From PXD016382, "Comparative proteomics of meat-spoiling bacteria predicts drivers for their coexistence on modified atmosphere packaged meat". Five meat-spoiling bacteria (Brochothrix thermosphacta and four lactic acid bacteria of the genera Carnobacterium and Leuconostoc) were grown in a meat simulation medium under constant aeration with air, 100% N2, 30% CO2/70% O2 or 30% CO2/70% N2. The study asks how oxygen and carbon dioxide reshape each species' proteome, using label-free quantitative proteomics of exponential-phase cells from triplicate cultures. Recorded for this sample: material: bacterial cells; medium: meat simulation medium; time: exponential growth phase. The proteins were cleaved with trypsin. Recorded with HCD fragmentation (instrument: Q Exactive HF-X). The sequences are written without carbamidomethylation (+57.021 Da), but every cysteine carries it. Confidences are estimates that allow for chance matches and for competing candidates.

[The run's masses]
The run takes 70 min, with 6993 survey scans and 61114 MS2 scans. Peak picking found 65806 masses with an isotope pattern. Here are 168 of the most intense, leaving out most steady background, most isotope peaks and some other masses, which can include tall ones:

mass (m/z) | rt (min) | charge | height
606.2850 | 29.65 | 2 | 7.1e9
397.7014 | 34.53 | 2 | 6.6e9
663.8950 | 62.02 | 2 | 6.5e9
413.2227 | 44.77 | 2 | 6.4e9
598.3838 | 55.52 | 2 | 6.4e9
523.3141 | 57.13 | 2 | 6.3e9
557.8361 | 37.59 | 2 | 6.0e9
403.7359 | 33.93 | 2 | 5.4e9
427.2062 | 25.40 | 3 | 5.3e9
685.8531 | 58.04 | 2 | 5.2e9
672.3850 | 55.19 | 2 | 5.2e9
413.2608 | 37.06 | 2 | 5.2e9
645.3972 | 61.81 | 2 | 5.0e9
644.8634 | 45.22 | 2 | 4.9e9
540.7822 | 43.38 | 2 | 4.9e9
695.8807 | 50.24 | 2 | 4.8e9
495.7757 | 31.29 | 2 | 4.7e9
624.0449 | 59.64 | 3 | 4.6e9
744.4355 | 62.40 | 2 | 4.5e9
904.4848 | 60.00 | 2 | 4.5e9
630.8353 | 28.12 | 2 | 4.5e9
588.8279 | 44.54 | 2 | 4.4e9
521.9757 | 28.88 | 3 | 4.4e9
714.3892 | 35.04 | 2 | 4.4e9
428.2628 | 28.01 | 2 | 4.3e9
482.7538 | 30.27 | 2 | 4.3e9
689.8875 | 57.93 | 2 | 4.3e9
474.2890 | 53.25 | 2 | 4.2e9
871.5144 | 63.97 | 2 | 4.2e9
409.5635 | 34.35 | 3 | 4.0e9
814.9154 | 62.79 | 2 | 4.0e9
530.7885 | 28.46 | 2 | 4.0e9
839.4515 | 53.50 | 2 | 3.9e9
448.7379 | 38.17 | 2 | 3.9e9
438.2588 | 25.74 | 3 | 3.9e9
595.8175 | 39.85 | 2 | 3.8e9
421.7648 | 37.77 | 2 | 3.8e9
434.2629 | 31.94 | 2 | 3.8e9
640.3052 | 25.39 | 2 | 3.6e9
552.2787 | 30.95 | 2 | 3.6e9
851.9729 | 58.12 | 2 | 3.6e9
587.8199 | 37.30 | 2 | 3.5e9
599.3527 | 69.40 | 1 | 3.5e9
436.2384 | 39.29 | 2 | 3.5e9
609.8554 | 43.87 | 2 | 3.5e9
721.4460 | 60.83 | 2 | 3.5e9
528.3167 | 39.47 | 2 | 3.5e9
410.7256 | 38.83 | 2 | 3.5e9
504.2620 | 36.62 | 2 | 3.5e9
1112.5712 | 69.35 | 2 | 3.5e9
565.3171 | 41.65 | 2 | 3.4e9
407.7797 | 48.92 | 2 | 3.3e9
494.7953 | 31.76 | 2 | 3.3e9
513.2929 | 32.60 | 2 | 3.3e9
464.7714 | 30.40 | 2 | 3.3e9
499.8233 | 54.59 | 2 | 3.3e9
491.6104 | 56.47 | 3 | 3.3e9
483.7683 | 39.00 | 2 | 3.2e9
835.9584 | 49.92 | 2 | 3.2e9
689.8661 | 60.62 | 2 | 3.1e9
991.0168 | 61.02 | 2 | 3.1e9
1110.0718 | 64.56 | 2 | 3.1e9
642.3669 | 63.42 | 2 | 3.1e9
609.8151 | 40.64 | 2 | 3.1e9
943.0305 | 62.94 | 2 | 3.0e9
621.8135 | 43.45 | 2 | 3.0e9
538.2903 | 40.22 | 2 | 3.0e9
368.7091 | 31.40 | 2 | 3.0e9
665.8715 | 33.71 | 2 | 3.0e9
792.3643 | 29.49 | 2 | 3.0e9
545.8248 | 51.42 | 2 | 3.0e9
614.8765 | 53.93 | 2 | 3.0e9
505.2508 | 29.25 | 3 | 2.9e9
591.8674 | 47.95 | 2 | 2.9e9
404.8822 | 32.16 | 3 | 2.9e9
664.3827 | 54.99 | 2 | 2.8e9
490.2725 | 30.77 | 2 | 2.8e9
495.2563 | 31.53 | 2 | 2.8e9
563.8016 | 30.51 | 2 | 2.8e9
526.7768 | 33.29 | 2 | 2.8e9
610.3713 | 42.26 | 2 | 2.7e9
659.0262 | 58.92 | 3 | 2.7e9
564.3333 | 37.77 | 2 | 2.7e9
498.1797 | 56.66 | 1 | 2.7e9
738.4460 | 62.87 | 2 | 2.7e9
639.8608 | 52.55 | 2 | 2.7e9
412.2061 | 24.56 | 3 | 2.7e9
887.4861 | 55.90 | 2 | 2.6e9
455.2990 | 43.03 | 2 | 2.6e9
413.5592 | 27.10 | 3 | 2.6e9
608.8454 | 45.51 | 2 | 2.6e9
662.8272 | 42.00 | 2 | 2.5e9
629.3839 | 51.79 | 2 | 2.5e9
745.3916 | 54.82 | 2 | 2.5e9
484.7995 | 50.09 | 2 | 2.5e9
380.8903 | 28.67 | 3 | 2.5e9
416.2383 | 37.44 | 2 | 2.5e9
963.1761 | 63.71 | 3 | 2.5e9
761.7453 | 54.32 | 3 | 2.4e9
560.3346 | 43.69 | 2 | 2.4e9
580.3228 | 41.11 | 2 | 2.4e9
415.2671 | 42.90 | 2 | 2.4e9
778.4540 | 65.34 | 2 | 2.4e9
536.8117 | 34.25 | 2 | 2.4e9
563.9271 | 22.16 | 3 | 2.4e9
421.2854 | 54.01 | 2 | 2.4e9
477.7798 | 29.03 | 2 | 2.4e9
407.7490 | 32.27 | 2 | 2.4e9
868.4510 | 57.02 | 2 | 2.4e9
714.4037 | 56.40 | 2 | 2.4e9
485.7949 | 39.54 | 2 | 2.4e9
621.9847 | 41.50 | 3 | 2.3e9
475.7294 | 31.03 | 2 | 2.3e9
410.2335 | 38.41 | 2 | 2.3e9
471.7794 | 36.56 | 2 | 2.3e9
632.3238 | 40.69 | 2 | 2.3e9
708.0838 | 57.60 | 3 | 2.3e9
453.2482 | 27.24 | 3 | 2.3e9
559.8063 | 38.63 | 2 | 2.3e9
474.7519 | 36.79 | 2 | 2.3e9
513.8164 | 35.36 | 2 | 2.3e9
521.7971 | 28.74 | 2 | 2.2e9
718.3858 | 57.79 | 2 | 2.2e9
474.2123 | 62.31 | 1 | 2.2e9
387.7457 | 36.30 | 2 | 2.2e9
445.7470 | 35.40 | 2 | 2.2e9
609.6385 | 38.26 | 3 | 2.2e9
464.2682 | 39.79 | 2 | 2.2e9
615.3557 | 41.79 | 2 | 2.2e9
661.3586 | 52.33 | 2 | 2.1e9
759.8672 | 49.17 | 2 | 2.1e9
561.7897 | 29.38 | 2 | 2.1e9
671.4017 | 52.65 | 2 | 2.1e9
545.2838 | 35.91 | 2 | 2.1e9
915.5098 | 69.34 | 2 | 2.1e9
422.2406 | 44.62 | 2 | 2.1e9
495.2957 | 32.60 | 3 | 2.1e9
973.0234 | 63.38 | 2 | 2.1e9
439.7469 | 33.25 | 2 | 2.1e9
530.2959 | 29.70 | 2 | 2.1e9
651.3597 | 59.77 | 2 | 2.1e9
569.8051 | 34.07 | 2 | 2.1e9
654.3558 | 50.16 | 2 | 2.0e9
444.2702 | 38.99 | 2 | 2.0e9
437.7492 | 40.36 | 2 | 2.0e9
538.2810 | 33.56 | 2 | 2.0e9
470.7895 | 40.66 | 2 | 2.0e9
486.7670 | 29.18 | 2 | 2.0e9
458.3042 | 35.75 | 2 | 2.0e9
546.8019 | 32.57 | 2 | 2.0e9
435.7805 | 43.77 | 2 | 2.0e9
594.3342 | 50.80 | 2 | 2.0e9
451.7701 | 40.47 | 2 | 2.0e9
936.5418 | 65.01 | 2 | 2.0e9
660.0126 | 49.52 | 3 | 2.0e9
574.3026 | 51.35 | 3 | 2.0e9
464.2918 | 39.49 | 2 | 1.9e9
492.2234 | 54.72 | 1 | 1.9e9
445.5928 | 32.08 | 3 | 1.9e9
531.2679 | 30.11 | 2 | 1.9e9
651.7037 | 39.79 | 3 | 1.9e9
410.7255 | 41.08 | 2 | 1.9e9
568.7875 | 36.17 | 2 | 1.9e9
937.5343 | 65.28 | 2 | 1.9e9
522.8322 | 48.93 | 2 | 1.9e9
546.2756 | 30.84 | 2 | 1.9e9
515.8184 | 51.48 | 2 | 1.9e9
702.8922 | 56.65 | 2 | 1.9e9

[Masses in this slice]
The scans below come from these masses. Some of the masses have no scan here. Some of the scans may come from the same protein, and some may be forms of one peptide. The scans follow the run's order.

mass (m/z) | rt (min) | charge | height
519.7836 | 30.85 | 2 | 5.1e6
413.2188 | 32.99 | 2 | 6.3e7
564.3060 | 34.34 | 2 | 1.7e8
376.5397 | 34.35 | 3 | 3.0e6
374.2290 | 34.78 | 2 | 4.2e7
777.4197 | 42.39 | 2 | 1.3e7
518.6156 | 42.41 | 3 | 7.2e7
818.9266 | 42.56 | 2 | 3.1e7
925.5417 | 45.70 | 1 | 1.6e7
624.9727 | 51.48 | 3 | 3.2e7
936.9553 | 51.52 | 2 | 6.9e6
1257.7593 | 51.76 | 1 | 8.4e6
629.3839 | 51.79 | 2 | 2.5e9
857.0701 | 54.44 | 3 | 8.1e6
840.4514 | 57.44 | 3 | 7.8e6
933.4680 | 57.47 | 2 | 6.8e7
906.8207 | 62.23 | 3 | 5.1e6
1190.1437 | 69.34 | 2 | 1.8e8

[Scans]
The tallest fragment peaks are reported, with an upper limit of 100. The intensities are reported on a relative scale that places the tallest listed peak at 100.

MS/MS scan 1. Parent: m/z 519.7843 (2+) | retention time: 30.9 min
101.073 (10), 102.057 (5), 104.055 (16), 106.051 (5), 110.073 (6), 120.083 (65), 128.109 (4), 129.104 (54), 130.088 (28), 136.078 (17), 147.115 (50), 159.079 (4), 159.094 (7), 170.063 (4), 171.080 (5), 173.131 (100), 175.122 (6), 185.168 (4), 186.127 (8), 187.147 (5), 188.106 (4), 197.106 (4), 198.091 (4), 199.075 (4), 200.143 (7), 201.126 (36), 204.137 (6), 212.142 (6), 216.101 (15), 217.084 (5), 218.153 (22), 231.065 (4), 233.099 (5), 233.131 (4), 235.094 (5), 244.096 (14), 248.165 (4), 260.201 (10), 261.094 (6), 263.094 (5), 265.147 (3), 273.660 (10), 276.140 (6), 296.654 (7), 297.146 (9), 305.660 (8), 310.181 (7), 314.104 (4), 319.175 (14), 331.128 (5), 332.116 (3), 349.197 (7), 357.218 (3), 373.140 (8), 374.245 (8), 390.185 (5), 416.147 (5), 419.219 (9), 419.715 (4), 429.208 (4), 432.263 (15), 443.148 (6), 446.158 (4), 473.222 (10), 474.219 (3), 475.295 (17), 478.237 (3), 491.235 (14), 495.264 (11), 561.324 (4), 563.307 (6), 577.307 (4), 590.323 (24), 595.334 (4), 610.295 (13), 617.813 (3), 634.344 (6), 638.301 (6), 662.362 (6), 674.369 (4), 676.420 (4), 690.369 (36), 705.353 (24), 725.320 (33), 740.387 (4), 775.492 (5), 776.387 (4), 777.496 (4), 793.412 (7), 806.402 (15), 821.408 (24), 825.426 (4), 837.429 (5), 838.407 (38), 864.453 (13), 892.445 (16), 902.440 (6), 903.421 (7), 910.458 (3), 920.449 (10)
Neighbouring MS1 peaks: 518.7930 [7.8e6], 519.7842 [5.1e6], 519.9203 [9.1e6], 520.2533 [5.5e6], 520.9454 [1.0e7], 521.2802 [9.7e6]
Potential peptides: {"GRFVTEMAK": "fairly confident"}
Fragment assignments:
147.12 → y1
218.15 → y2
349.20 → y3
478.24 → y4
825.43 → y7
561.32 → b5
690.37 → b6
821.41 → b7
892.45 → b8
129.10 → y1-H2O
130.09 → y1-NH3
200.14 → y2-H2O
201.13 → y2-NH3
197.11 → b2-NH3
793.41 → a7
864.45 → a8
102.06 → imm. E
104.06 → imm. M
120.08 → imm. F
Apparently also in the isolation window: M(ox)KNTFNTDDTNLK (3+), giving y2 260.20, b2 276.14, y3 374.25, b3 390.19, y4 475.30, b4 491.24, y5 590.32, b5 638.30, y6 705.35, y7 806.40, y8 920.45

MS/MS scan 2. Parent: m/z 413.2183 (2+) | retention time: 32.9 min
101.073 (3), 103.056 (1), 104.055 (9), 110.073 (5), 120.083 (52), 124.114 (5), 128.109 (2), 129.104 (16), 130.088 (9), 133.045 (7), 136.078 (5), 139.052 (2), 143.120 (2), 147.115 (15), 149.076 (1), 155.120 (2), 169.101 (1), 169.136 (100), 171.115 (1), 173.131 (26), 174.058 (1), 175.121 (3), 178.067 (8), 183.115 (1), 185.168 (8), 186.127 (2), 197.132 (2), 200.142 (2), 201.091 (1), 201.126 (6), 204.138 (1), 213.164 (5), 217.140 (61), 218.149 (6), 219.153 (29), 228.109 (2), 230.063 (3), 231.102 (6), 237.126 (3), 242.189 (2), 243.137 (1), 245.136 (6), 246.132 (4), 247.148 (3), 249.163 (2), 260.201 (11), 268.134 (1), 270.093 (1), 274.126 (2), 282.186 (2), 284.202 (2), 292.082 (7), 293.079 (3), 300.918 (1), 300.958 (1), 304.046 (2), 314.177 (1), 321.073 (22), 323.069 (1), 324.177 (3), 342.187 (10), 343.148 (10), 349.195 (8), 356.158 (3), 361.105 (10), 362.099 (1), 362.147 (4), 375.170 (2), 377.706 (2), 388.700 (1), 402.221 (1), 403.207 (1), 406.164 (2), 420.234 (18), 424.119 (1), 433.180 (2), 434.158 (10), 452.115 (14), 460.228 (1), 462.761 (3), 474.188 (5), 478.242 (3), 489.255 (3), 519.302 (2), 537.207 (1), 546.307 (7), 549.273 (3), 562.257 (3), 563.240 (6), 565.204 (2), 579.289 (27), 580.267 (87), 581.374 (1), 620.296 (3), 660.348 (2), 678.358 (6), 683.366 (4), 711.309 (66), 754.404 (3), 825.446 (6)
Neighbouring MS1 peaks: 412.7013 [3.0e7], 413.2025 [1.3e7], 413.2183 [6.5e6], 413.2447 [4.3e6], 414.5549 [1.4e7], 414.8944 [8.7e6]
Compared with scan 1, this peptide measures about 213.13 Da lighter. Shared peaks include that scan's y1, y3 and y4.
Potential peptides: {"FVTEMAK": "confident"}
Fragment assignments:
147.12 → y1
349.20 → y3
478.24 → y4
579.29 → y5
678.36 → y6
247.15 → b2
129.10 → y1-H2O
130.09 → y1-NH3
200.14 → y2-H2O
201.13 → y2-NH3
460.23 → y4-H2O
562.26 → y5-NH3
660.35 → y6-H2O
219.15 → a2
433.18 → TEMA internal
104.06 → imm. M
120.08 → imm. F
Apparently also in the isolation window: TVLVAAHGNSLR (3+), giving y1 175.12, y5 546.31, y6 683.37, y7 754.40, y8 825.45

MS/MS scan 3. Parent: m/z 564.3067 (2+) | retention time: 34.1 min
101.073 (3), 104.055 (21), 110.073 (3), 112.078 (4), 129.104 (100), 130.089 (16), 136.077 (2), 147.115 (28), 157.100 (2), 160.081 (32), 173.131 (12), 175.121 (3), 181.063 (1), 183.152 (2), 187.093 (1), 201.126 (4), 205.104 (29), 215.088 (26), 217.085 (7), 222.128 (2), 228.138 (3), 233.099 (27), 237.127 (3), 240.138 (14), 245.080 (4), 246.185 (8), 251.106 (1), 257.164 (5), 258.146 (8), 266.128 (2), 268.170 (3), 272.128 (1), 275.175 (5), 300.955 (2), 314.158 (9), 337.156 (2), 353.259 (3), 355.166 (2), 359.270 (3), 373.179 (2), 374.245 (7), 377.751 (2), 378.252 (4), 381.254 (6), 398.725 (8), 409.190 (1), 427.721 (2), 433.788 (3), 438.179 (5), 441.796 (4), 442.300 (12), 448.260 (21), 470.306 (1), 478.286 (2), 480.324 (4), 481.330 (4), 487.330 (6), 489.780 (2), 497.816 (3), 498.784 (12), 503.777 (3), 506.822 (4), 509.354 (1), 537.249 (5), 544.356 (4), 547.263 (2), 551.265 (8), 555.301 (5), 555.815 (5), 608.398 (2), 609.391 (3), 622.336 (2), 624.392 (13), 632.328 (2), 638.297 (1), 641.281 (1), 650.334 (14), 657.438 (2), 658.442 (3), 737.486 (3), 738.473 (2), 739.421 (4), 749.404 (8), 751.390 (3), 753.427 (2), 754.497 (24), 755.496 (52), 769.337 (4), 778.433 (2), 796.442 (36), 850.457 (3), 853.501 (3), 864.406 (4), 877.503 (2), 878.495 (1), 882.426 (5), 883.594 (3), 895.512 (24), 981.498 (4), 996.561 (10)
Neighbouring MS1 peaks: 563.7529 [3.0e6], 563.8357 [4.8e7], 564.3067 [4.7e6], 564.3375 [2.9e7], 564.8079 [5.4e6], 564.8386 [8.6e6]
Potential peptides: {"KCTFTIMVK": "fairly confident"}
Fragment assignments:
147.12 → y1
246.19 → y2
537.25 → b4
638.30 → b5
751.39 → b6
882.43 → b7
981.50 → b8
129.10 → y1-H2O
130.09 → y1-NH3
864.41 → b7-H2O
555.30 → precursor-H2O 2+
104.06 → imm. M

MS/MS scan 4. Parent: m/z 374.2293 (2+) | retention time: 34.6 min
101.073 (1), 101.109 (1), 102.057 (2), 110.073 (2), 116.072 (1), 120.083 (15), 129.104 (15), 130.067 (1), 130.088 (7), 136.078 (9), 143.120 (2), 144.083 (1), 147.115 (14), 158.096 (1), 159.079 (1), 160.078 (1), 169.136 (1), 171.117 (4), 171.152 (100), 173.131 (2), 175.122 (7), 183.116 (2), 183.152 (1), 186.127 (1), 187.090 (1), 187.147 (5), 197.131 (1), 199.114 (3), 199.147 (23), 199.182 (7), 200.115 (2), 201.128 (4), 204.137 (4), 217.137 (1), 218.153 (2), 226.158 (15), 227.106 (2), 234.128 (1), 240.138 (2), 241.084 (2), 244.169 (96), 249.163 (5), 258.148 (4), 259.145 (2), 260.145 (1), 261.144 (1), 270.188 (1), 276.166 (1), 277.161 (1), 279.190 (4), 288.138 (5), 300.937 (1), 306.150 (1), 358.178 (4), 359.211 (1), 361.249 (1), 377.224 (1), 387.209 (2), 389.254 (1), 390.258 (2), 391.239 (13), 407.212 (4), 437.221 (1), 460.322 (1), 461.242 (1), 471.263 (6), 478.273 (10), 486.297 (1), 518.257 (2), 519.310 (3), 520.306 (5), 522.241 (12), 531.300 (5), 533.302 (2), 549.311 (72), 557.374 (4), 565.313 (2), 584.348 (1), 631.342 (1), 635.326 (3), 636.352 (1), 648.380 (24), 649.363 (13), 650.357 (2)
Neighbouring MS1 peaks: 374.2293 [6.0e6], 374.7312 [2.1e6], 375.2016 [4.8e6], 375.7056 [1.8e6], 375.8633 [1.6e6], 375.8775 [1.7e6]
Potential peptides: {"VVASFPK": "confident"}
Fragment assignments:
147.12 → y1
244.17 → y2
391.24 → y3
478.27 → y4
549.31 → y5
648.38 → y6
199.15 → b2
270.19 → b3
129.10 → y1-H2O
130.09 → y1-NH3
226.16 → y2-H2O
461.24 → y4-NH3
531.30 → y5-H2O
171.15 → a2
159.08 → AS internal
240.14 → VAS-H2O internal
258.15 → VAS internal
288.14 → ASF-H2O internal
306.15 → ASF internal
101.11 → imm. K
120.08 → imm. F

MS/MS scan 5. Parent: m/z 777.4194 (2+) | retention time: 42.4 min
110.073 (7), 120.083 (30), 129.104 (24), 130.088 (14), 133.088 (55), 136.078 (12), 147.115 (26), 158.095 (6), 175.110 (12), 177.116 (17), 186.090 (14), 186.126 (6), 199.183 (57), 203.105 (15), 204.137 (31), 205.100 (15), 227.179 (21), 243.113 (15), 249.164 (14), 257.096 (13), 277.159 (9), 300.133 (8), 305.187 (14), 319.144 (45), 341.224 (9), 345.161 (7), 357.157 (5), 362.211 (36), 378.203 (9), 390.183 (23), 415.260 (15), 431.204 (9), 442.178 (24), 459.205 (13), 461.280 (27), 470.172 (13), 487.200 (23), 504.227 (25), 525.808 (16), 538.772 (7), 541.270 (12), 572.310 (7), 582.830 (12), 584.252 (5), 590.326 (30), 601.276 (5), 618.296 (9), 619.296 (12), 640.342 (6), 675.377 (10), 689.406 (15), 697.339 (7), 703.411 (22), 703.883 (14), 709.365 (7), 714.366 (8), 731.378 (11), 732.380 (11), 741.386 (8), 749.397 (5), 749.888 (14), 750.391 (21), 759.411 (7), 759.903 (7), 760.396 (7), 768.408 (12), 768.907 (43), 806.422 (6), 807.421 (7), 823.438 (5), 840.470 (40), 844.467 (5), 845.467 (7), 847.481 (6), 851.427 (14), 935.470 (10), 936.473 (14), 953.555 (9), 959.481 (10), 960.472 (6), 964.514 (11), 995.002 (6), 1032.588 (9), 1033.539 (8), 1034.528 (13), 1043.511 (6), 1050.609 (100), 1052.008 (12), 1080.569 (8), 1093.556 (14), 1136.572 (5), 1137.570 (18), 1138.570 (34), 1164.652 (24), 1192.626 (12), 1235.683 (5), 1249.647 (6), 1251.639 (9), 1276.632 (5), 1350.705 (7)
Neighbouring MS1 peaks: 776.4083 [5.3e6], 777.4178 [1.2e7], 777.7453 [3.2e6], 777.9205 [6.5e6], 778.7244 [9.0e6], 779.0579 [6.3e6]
Potential peptides: {"FGNANPIHIEVGTGK": "confident"}
Fragment assignments:
147.12 → y1
204.14 → y2
305.19 → y3
362.21 → y4
461.28 → y5
590.33 → y6
703.41 → y7
840.47 → y8
953.56 → y9
1050.61 → y10
525.81 → y10 2+
1164.65 → y11
582.83 → y11 2+
1235.68 → y12
675.38 → y13 2+
703.88 → y14 2+
205.10 → b2
319.14 → b3
390.18 → b4
504.23 → b5
601.28 → b6
714.37 → b7
851.43 → b8
964.51 → b9
1093.56 → b10
1192.63 → b11
1249.65 → b12
1350.71 → b13
129.10 → y1-H2O
130.09 → y1-NH3
186.13 → y2-H2O
572.31 → y6-H2O
823.44 → y8-NH3
487.20 → b5-NH3
584.25 → b6-NH3
697.34 → b7-NH3
538.77 → b10-NH3 2+
768.41 → precursor-H2O 2+
768.91 → precursor-NH3 2+
158.10 → NA-CO internal
186.09 → NA internal
243.11 → GNA internal
300.13 → NAN internal
357.16 → GNAN internal
689.41 → PIHIEV internal
110.07 → imm. H
120.08 → imm. F

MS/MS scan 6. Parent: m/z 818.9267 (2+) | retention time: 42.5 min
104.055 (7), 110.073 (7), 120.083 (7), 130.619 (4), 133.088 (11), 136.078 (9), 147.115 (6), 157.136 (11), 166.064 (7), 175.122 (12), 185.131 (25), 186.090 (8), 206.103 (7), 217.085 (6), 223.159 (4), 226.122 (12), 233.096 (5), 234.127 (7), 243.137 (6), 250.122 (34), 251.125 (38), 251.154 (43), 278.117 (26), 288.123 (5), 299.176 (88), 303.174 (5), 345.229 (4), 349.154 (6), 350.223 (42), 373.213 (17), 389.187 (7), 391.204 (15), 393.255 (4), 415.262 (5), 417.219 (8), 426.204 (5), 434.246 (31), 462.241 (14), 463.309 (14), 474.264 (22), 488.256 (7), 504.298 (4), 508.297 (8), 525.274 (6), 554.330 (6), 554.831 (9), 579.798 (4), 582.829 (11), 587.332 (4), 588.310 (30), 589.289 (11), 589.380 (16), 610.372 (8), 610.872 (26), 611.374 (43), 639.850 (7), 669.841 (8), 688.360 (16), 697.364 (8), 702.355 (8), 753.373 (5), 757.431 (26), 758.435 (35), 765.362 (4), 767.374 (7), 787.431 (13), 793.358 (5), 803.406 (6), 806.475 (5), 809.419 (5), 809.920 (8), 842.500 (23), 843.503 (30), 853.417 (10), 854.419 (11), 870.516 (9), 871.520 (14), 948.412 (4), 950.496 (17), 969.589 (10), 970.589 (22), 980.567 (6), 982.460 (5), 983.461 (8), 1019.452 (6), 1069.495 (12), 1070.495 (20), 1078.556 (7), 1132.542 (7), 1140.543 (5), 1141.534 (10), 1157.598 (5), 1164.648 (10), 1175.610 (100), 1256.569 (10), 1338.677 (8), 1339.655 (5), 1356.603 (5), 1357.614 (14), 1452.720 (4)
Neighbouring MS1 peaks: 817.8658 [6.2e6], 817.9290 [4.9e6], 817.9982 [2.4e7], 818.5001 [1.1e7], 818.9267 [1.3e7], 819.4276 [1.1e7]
Potential peptides: {"IANYPQYVVDTPEK": "confident"}
Fragment assignments:
147.12 → y1
373.21 → y3
474.26 → y4
589.29 → y5
688.36 → y6
787.43 → y7
950.50 → y8
1078.56 → y9
1175.61 → y10
588.31 → y10 2+
1338.68 → y11
669.84 → y11 2+
1452.72 → y12
185.13 → b2
299.18 → b3
462.24 → b4
1157.60 → y10-H2O
579.80 → y10-NH3 2+
753.37 → y13-H2O 2+
157.14 → a2
434.25 → a4
809.92 → precursor-H2O 2+
349.15 → ANY internal
389.19 → YPQ internal
391.20 → QYV internal
488.26 → PQYV internal
702.36 → PQYVVD internal
136.08 → imm. Y
Apparently also in the isolation window: MFTDASETEDYAVR (2+), giving y1 175.12, y3 345.23, y4 508.30, y7 853.42, y8 982.46, y9 1069.50, y12 1356.60

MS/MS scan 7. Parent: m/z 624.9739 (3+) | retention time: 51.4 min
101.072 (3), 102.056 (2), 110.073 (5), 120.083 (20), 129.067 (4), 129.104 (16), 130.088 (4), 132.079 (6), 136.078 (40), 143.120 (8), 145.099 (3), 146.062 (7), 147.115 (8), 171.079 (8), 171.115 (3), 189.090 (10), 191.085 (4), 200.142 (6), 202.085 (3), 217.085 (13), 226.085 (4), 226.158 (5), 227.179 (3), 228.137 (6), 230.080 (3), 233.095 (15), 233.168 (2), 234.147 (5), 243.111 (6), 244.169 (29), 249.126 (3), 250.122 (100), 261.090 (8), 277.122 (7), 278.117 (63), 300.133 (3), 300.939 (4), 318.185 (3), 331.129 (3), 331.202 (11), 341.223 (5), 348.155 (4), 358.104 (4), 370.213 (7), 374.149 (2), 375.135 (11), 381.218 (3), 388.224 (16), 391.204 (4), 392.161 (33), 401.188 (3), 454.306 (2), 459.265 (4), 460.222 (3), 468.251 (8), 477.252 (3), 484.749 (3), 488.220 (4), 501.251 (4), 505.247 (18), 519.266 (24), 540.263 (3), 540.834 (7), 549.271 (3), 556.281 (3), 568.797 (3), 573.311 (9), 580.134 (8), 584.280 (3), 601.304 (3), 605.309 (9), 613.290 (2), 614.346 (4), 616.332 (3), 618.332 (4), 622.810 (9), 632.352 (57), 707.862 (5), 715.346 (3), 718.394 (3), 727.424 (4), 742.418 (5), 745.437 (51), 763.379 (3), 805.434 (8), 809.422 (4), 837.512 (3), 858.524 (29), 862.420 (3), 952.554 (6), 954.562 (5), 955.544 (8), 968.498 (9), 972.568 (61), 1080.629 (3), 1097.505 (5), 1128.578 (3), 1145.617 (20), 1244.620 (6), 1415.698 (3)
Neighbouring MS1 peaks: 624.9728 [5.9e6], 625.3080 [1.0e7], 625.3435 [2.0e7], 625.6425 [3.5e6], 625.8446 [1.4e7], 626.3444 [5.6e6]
Potential peptides: {"TDNQGLFEYSLHSFSK": "confident"}
Fragment assignments:
147.12 → y1
234.15 → y2
381.22 → y3
468.25 → y4
605.31 → y5
718.39 → y6
805.43 → y7
968.50 → y8
484.75 → y8 2+
549.27 → y9 2+
1244.62 → y10
622.81 → y10 2+
707.86 → y12 2+
217.09 → b2
331.13 → b3
129.10 → y1-H2O
130.09 → y1-NH3
540.26 → y9-H2O 2+
763.38 → y13-NH3 2+
189.09 → a2
101.07 → imm. Q
102.06 → imm. E
110.07 → imm. H
120.08 → imm. F
136.08 → imm. Y
Apparently also in the isolation window: NYNLILMGSPK (2+), giving y2 244.17, b2 278.12, y3 331.20, y4 388.22, b3 392.16, b4 505.25, y5 519.27, b5 618.33, y6 632.35, y7 745.44, y8 858.52, y9 972.57

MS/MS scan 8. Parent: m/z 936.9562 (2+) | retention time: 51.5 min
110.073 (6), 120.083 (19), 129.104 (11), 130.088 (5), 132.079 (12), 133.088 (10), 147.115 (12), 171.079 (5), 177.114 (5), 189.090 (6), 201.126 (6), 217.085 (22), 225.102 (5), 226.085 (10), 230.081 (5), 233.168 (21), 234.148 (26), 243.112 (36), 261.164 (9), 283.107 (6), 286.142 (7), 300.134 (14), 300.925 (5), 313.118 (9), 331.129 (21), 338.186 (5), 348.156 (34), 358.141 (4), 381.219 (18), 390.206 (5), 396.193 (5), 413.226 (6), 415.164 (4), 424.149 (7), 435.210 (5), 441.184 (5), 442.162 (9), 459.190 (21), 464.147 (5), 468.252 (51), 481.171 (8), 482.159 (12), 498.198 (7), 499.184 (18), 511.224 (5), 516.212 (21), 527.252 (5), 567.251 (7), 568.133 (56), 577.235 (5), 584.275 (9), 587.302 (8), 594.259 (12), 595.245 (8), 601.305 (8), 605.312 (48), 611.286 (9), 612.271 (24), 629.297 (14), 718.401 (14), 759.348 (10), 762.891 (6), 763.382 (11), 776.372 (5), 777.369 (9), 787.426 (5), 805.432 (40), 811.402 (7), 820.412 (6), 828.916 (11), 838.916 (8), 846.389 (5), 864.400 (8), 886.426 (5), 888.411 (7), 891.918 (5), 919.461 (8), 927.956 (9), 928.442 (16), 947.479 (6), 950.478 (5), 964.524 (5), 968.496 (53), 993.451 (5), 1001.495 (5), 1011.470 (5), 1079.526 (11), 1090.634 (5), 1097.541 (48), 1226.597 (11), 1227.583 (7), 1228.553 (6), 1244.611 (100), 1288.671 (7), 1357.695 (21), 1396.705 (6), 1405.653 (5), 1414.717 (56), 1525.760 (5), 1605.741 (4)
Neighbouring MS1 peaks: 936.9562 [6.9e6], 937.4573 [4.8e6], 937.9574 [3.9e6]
The same neutral mass as scan 7, in a different charge state and at about the same time. The peaks in common include that scan's y2, y3, y4, y5, y6, y7, y8 and y10.
Potential peptides: {"TDNQGLFEYSLHSFSK": "confident"}
Fragment assignments:
147.12 → y1
234.15 → y2
381.22 → y3
468.25 → y4
605.31 → y5
718.40 → y6
805.43 → y7
968.50 → y8
1097.54 → y9
1244.61 → y10
1357.70 → y11
1414.72 → y12
828.92 → y14 2+
886.43 → y15 2+
217.09 → b2
331.13 → b3
459.19 → b4
516.21 → b5
629.30 → b6
776.37 → b7
1405.65 → b12
129.10 → y1-H2O
130.09 → y1-NH3
587.30 → y5-H2O
787.43 → y7-H2O
950.48 → y8-H2O
1079.53 → y9-H2O
1226.60 → y10-H2O
1227.58 → y10-NH3
1396.71 → y12-H2O
1525.76 → y13-NH3
762.89 → y13-H2O 2+
763.38 → y13-NH3 2+
313.12 → b3-H2O
442.16 → b4-NH3
498.20 → b5-H2O
499.18 → b5-NH3
611.29 → b6-H2O
612.27 → b6-NH3
759.35 → b7-NH3
189.09 → a2
601.31 → a6
927.96 → precursor-H2O 2+
928.44 → precursor-NH3 2+
201.13 → SL internal
225.10 → HS internal
230.08 → DN internal
233.17 → LF-CO internal
243.11 → NQ internal
261.16 → LF internal
300.13 → NQG internal
338.19 → SLH internal
358.14 → DNQ internal
390.21 → LFE internal
415.16 → DNQG internal
110.07 → imm. H
120.08 → imm. F

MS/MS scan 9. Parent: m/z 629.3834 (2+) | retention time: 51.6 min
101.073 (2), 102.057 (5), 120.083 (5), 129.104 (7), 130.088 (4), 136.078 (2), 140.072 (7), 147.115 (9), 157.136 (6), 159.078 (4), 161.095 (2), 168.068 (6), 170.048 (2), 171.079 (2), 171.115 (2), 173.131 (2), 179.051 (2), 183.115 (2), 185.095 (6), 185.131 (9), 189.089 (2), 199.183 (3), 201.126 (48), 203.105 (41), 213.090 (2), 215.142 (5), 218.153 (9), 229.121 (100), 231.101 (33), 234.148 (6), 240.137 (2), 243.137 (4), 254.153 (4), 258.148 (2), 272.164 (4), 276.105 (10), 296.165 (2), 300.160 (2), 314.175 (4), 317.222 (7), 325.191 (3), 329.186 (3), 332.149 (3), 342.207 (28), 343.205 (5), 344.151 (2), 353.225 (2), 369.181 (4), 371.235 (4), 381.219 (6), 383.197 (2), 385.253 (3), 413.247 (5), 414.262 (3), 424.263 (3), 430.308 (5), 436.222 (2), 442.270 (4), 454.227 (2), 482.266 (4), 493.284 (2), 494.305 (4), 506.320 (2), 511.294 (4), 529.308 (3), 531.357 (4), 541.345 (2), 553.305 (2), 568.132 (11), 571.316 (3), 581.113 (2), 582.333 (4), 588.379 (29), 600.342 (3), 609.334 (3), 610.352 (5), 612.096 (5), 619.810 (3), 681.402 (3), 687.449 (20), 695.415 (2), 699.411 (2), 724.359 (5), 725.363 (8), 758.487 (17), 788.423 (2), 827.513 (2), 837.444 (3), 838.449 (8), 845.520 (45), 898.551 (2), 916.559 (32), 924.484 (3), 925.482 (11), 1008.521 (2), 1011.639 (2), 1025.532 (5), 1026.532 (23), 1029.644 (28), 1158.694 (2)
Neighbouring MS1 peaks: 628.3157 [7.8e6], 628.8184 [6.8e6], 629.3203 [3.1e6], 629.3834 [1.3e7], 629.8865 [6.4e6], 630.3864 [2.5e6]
Potential peptides: {"VELASAVGTLVAK": "confident"}
Fragment assignments:
147.12 → y1
218.15 → y2
317.22 → y3
430.31 → y4
531.36 → y5
588.38 → y6
687.45 → y7
758.49 → y8
845.52 → y9
916.56 → y10
1029.64 → y11
1158.69 → y12
229.12 → b2
342.21 → b3
413.25 → b4
571.32 → b6
129.10 → y1-H2O
130.09 → y1-NH3
371.24 → y8-NH3 2+
827.51 → y9-H2O
414.26 → y9-H2O 2+
898.55 → y10-H2O
1011.64 → y11-H2O
506.32 → y11-H2O 2+
482.27 → b5-H2O
553.31 → b6-H2O
201.13 → a2
385.25 → a4
157.14 → LA-CO internal
159.08 → AS internal
171.12 → AV internal
185.13 → LA internal
215.14 → TL internal
240.14 → SAV-H2O internal
243.14 → EL internal
254.15 → LAS-H2O internal
258.15 → SAV internal
272.16 → LAS internal
296.17 → ELA-H2O internal
314.18 → ELA internal
329.19 → ASAV internal
343.21 → LASA internal
102.06 → imm. E

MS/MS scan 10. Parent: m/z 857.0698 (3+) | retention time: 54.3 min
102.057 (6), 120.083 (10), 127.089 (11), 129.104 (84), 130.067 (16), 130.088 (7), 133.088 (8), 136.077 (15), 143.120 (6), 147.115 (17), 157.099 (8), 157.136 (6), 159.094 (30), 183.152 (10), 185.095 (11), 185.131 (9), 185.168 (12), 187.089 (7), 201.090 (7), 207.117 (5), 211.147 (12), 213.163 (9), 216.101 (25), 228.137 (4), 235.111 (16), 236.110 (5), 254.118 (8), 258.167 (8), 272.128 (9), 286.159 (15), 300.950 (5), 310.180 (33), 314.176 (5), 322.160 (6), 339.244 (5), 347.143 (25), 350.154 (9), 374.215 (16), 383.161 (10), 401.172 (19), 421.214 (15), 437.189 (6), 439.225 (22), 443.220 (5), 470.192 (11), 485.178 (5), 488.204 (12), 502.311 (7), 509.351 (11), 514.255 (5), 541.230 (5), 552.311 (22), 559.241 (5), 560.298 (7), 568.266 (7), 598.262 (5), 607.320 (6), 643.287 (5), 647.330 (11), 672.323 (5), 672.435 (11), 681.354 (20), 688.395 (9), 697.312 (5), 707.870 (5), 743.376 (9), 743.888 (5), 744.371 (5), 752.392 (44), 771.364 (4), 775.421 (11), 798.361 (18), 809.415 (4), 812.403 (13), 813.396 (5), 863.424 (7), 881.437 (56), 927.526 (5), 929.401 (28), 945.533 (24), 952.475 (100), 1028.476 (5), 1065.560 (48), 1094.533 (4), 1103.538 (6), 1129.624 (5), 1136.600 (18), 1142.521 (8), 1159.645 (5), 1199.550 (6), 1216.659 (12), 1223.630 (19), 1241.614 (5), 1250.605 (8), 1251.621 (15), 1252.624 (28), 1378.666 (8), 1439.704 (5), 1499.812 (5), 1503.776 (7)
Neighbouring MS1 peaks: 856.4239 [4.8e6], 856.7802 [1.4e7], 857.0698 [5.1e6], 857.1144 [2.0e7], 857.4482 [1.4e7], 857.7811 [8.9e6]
Potential peptides: {"VWLNLHESDFEGNVMTEYEEK": "fairly confident"}
Fragment assignments:
147.12 → y1
568.27 → y4
697.31 → y5
798.36 → y6
929.40 → y7
1028.48 → y8
1142.52 → y9
1199.55 → y10
286.16 → b2
1094.53 → b9
1241.61 → b10
771.36 → b13 2+
129.10 → y1-H2O
130.09 → y1-NH3
130.07 → y2-NH3 2+
258.17 → a2
102.06 → imm. E
120.08 → imm. F
136.08 → imm. Y
159.09 → imm. W

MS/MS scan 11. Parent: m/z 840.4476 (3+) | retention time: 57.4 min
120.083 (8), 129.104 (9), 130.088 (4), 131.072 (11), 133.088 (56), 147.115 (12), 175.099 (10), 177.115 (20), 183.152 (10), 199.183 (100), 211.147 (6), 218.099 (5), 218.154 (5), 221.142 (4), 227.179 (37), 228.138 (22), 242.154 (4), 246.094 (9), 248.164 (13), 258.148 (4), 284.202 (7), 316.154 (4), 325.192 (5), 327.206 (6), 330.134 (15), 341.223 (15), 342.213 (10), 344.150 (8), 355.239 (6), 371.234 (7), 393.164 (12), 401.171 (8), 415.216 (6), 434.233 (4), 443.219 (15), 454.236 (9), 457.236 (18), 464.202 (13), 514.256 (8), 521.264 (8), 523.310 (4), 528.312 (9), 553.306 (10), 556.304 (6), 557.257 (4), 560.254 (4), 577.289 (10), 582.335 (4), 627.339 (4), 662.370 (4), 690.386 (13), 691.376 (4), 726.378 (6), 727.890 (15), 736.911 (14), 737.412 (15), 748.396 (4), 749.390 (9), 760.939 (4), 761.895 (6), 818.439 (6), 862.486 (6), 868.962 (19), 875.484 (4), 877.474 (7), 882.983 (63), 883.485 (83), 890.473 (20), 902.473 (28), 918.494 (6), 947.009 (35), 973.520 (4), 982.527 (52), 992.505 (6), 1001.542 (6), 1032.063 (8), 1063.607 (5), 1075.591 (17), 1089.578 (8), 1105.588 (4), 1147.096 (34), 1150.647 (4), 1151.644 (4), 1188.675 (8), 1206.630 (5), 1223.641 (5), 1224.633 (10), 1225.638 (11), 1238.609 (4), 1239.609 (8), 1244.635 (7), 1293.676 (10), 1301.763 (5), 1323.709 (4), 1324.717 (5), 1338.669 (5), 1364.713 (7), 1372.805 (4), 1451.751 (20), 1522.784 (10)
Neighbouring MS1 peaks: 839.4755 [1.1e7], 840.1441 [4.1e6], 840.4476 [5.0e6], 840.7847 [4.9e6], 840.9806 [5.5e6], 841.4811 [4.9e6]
Potential peptides: {"LIDDVAGVTLASASTLDKEVSGETK": "confident"}
Fragment assignments:
147.12 → y1
248.16 → y2
434.23 → y4
521.26 → y5
877.47 → y8
992.51 → y9
1105.59 → y10
1206.63 → y11
1293.68 → y12
1364.71 → y13
1451.75 → y14
726.38 → y14 2+
1522.78 → y15
761.90 → y15 2+
818.44 → y16 2+
868.96 → y17 2+
918.49 → y18 2+
947.01 → y19 2+
982.53 → y20 2+
1032.06 → y21 2+
1089.58 → y22 2+
1147.10 → y23 2+
227.18 → b2
457.24 → b4
556.30 → b5
627.34 → b6
129.10 → y1-H2O
130.09 → y1-NH3
973.52 → y20-H2O 2+
199.18 → a2
528.31 → a5
228.14 → VAG internal
258.15 → GVT internal
316.15 → EVS internal
327.21 → VAGV internal
330.13 → DDV internal
344.15 → IDD internal
371.23 → GVTL internal
401.17 → DDVA internal
443.22 → IDDV internal

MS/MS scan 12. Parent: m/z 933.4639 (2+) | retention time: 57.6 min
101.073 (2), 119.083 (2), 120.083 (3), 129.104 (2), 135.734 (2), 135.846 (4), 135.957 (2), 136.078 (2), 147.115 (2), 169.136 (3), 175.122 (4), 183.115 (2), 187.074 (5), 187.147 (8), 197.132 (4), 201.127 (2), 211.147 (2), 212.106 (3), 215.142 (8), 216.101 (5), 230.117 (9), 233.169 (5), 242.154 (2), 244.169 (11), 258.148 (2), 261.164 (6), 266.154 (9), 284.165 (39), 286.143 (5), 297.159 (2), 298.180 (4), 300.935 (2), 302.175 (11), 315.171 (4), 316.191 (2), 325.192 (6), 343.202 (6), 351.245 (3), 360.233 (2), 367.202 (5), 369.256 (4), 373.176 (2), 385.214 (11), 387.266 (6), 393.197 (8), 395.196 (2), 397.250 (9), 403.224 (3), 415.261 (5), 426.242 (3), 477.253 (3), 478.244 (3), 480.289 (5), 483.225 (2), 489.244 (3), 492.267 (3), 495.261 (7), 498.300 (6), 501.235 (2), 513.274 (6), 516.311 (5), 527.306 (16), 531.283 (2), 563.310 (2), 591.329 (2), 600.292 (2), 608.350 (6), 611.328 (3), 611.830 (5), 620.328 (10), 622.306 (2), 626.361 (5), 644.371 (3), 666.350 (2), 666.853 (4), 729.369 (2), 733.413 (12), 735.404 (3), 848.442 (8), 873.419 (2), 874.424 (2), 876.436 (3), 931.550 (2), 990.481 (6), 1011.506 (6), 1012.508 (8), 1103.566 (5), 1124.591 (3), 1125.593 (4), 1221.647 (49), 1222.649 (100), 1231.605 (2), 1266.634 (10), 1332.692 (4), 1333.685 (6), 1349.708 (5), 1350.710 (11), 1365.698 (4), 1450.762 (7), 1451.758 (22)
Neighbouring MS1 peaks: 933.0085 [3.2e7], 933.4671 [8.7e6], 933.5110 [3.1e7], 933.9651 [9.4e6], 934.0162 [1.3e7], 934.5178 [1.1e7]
Potential peptides: {"GEVSQVYLNFSDPWPK": "fairly confident"}
Fragment assignments:
147.12 → y1
244.17 → y2
527.31 → y4
729.37 → y6
876.44 → y7
990.48 → y8
1103.57 → y9
1266.63 → y10
1365.70 → y11
187.07 → b2
286.14 → b3
373.18 → b4
501.24 → b5
129.10 → y1-H2O
483.23 → b5-H2O
258.15 → a3
101.07 → imm. Q
120.08 → imm. F
136.08 → imm. Y
Apparently also in the isolation window: LSTITQPLYDIGAVSMR (2+), giving y1 175.12, b2 201.13, b3 302.18, y3 393.20, b4 415.26, y4 492.27, b5 516.31, y6 620.33, b6 644.37, y7 733.41, y8 848.44, y9 1011.51, y10 1124.59, y11 1221.65, y12 1349.71, y13 1450.76

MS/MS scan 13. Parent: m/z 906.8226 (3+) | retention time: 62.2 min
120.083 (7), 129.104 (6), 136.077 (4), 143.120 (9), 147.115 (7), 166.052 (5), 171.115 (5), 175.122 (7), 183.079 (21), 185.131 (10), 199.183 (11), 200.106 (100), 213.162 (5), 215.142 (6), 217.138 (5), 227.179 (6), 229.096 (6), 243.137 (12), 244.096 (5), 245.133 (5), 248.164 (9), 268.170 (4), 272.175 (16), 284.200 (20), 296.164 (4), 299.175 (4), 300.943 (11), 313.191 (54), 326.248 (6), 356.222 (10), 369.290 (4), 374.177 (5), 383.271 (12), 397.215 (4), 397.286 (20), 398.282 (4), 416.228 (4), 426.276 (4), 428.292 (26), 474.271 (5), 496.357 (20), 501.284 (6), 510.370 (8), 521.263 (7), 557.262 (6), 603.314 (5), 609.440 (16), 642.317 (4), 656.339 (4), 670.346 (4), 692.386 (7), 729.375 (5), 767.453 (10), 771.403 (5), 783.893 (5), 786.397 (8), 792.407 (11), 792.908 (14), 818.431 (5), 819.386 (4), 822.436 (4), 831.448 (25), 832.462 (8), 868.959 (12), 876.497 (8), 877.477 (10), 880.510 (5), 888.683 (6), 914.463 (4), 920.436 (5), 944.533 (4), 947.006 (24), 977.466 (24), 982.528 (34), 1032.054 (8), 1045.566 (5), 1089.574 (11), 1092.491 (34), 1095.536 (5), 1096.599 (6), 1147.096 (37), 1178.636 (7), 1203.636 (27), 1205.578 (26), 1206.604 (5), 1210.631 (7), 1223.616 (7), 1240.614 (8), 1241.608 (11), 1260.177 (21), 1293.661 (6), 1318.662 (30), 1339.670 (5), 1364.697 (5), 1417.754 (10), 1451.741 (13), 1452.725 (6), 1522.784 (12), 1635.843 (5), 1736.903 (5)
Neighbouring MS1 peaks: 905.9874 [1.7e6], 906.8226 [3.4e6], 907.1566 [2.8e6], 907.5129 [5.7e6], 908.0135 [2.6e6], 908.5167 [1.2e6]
Against scan 11, this peptide measures about 199.12 Da heavier. Shared peaks include scan 11's y14, y15, y16 2+, y17 2+, y19 2+, y21 2+, y22 2+ and y23 2+.
Potential peptides: {"AQLIDDVAGVTLASASTLDKEVSGETK": "confident"}
Fragment assignments:
147.12 → y1
248.16 → y2
521.26 → y5
877.48 → y8
1293.66 → y12
1364.70 → y13
1451.74 → y14
1522.78 → y15
1635.84 → y16
818.43 → y16 2+
1736.90 → y17
868.96 → y17 2+
947.01 → y19 2+
1032.05 → y21 2+
1089.57 → y22 2+
1147.10 → y23 2+
1203.64 → y24 2+
1260.18 → y25 2+
200.11 → b2
313.19 → b3
426.28 → b4
656.34 → b6
982.53 → b10
129.10 → y1-H2O
603.31 → y6-NH3
183.08 → b2-NH3
296.16 → b3-NH3
1178.64 → b12-H2O
398.28 → a4
143.12 → VA-CO internal
171.12 → VA internal
185.13 → LA internal
199.18 → LI-CO internal
215.14 → TL internal
227.18 → LI internal

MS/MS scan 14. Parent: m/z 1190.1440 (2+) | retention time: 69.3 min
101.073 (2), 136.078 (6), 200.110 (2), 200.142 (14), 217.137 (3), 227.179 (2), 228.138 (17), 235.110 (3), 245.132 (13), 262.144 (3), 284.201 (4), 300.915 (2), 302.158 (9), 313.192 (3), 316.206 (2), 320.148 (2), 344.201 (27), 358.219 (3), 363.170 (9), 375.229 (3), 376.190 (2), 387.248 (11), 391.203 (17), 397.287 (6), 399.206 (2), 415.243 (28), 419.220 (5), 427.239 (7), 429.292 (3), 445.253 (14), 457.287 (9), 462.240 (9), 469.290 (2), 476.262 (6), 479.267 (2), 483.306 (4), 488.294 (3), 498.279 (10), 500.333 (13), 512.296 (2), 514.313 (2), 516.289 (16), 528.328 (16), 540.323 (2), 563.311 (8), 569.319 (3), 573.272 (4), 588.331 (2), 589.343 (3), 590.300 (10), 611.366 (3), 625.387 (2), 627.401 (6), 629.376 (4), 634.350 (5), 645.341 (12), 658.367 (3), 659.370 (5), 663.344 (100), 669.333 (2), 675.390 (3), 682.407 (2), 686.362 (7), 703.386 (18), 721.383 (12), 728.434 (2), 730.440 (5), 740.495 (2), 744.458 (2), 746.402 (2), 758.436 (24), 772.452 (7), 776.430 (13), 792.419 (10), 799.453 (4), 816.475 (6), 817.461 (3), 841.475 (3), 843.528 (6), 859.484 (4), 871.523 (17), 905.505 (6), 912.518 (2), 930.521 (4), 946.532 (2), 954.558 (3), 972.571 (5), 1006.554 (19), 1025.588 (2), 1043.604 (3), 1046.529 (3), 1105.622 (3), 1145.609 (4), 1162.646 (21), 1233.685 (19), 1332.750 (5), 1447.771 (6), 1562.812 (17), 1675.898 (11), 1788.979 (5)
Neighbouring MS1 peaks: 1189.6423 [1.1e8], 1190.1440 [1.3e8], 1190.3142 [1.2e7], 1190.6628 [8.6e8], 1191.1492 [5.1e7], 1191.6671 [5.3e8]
Potential peptides: {"NIYAQLIDDVAGVTLASASTLDK picked at isotope +1": "confident"}
Fragment assignments:
262.14 → y2
375.23 → y3
563.31 → y5
634.35 → y6
721.38 → y7
792.42 → y8
905.51 → y9
1006.55 → y10
1105.62 → y11
1162.65 → y12
1233.69 → y13
1332.75 → y14
1447.77 → y15
1562.81 → y16
1675.90 → y17
1788.98 → y18
228.14 → b2
391.20 → b3
462.24 → b4
590.30 → b5
703.39 → b6
816.48 → b7
1046.53 → b9
1145.61 → y12-NH3
658.37 → y14-NH3 2+
573.27 → b5-NH3
686.36 → b6-NH3
200.14 → a2
675.39 → a6
313.19 → AQL internal
363.17 → YAQ internal
101.07 → imm. Q
136.08 → imm. Y

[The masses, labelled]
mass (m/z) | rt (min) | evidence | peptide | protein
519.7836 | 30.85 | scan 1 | GRFVTEMAK | trmB
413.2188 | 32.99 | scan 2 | FVTEMAK | trmB
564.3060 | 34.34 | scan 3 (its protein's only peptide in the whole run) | KCTFTIMVK | Single-stranded DNA-binding protein (A0A1Z5AZA0) (rests on one peptide)
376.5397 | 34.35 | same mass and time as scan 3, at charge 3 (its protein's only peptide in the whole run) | KCTFTIMVK | Single-stranded DNA-binding protein (A0A1Z5AZA0) (rests on one peptide)
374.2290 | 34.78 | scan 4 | VVASFPK | trmB
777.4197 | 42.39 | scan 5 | FGNANPIHIEVGTGK | trmB
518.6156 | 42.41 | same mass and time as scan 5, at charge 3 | FGNANPIHIEVGTGK | trmB
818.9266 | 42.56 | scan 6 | IANYPQYVVDTPEK | trmB
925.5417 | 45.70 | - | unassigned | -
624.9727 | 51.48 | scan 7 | TDNQGLFEYSLHSFSK | trmB
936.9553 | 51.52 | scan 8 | TDNQGLFEYSLHSFSK | trmB
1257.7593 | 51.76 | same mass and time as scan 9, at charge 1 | VELASAVGTLVAK | rplR
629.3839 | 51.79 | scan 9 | VELASAVGTLVAK | rplR
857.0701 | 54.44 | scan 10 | VWLNLHESDFEGNVMTEYEEK | trmB
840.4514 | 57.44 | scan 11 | LIDDVAGVTLASASTLDKEVSGETK | rplR
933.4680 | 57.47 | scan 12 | GEVSQVYLNFSDPWPK | trmB
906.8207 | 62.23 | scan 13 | AQLIDDVAGVTLASASTLDKEVSGETK | rplR
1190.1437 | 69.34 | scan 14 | NIYAQLIDDVAGVTLASASTLDK picked at isotope +1 | rplR

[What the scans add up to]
- Scans 1, 2, 4, 5, 6, 7, 8, 10 and 12: 8 peptides of tRNA (guanine-N(7)-)-methyltransferase (trmB, A0A2R7ZZ66). These scans cover residues 13-26, 35-58, 107-122, 153-168, 176-196 and 207-213 of its 214 residues.
- Scans 9, 11, 13 and 14: 4 peptides of Large ribosomal subunit protein uL18 (rplR, A0A2R7ZTX5). These scans cover residues 39-81 of its 118 residues.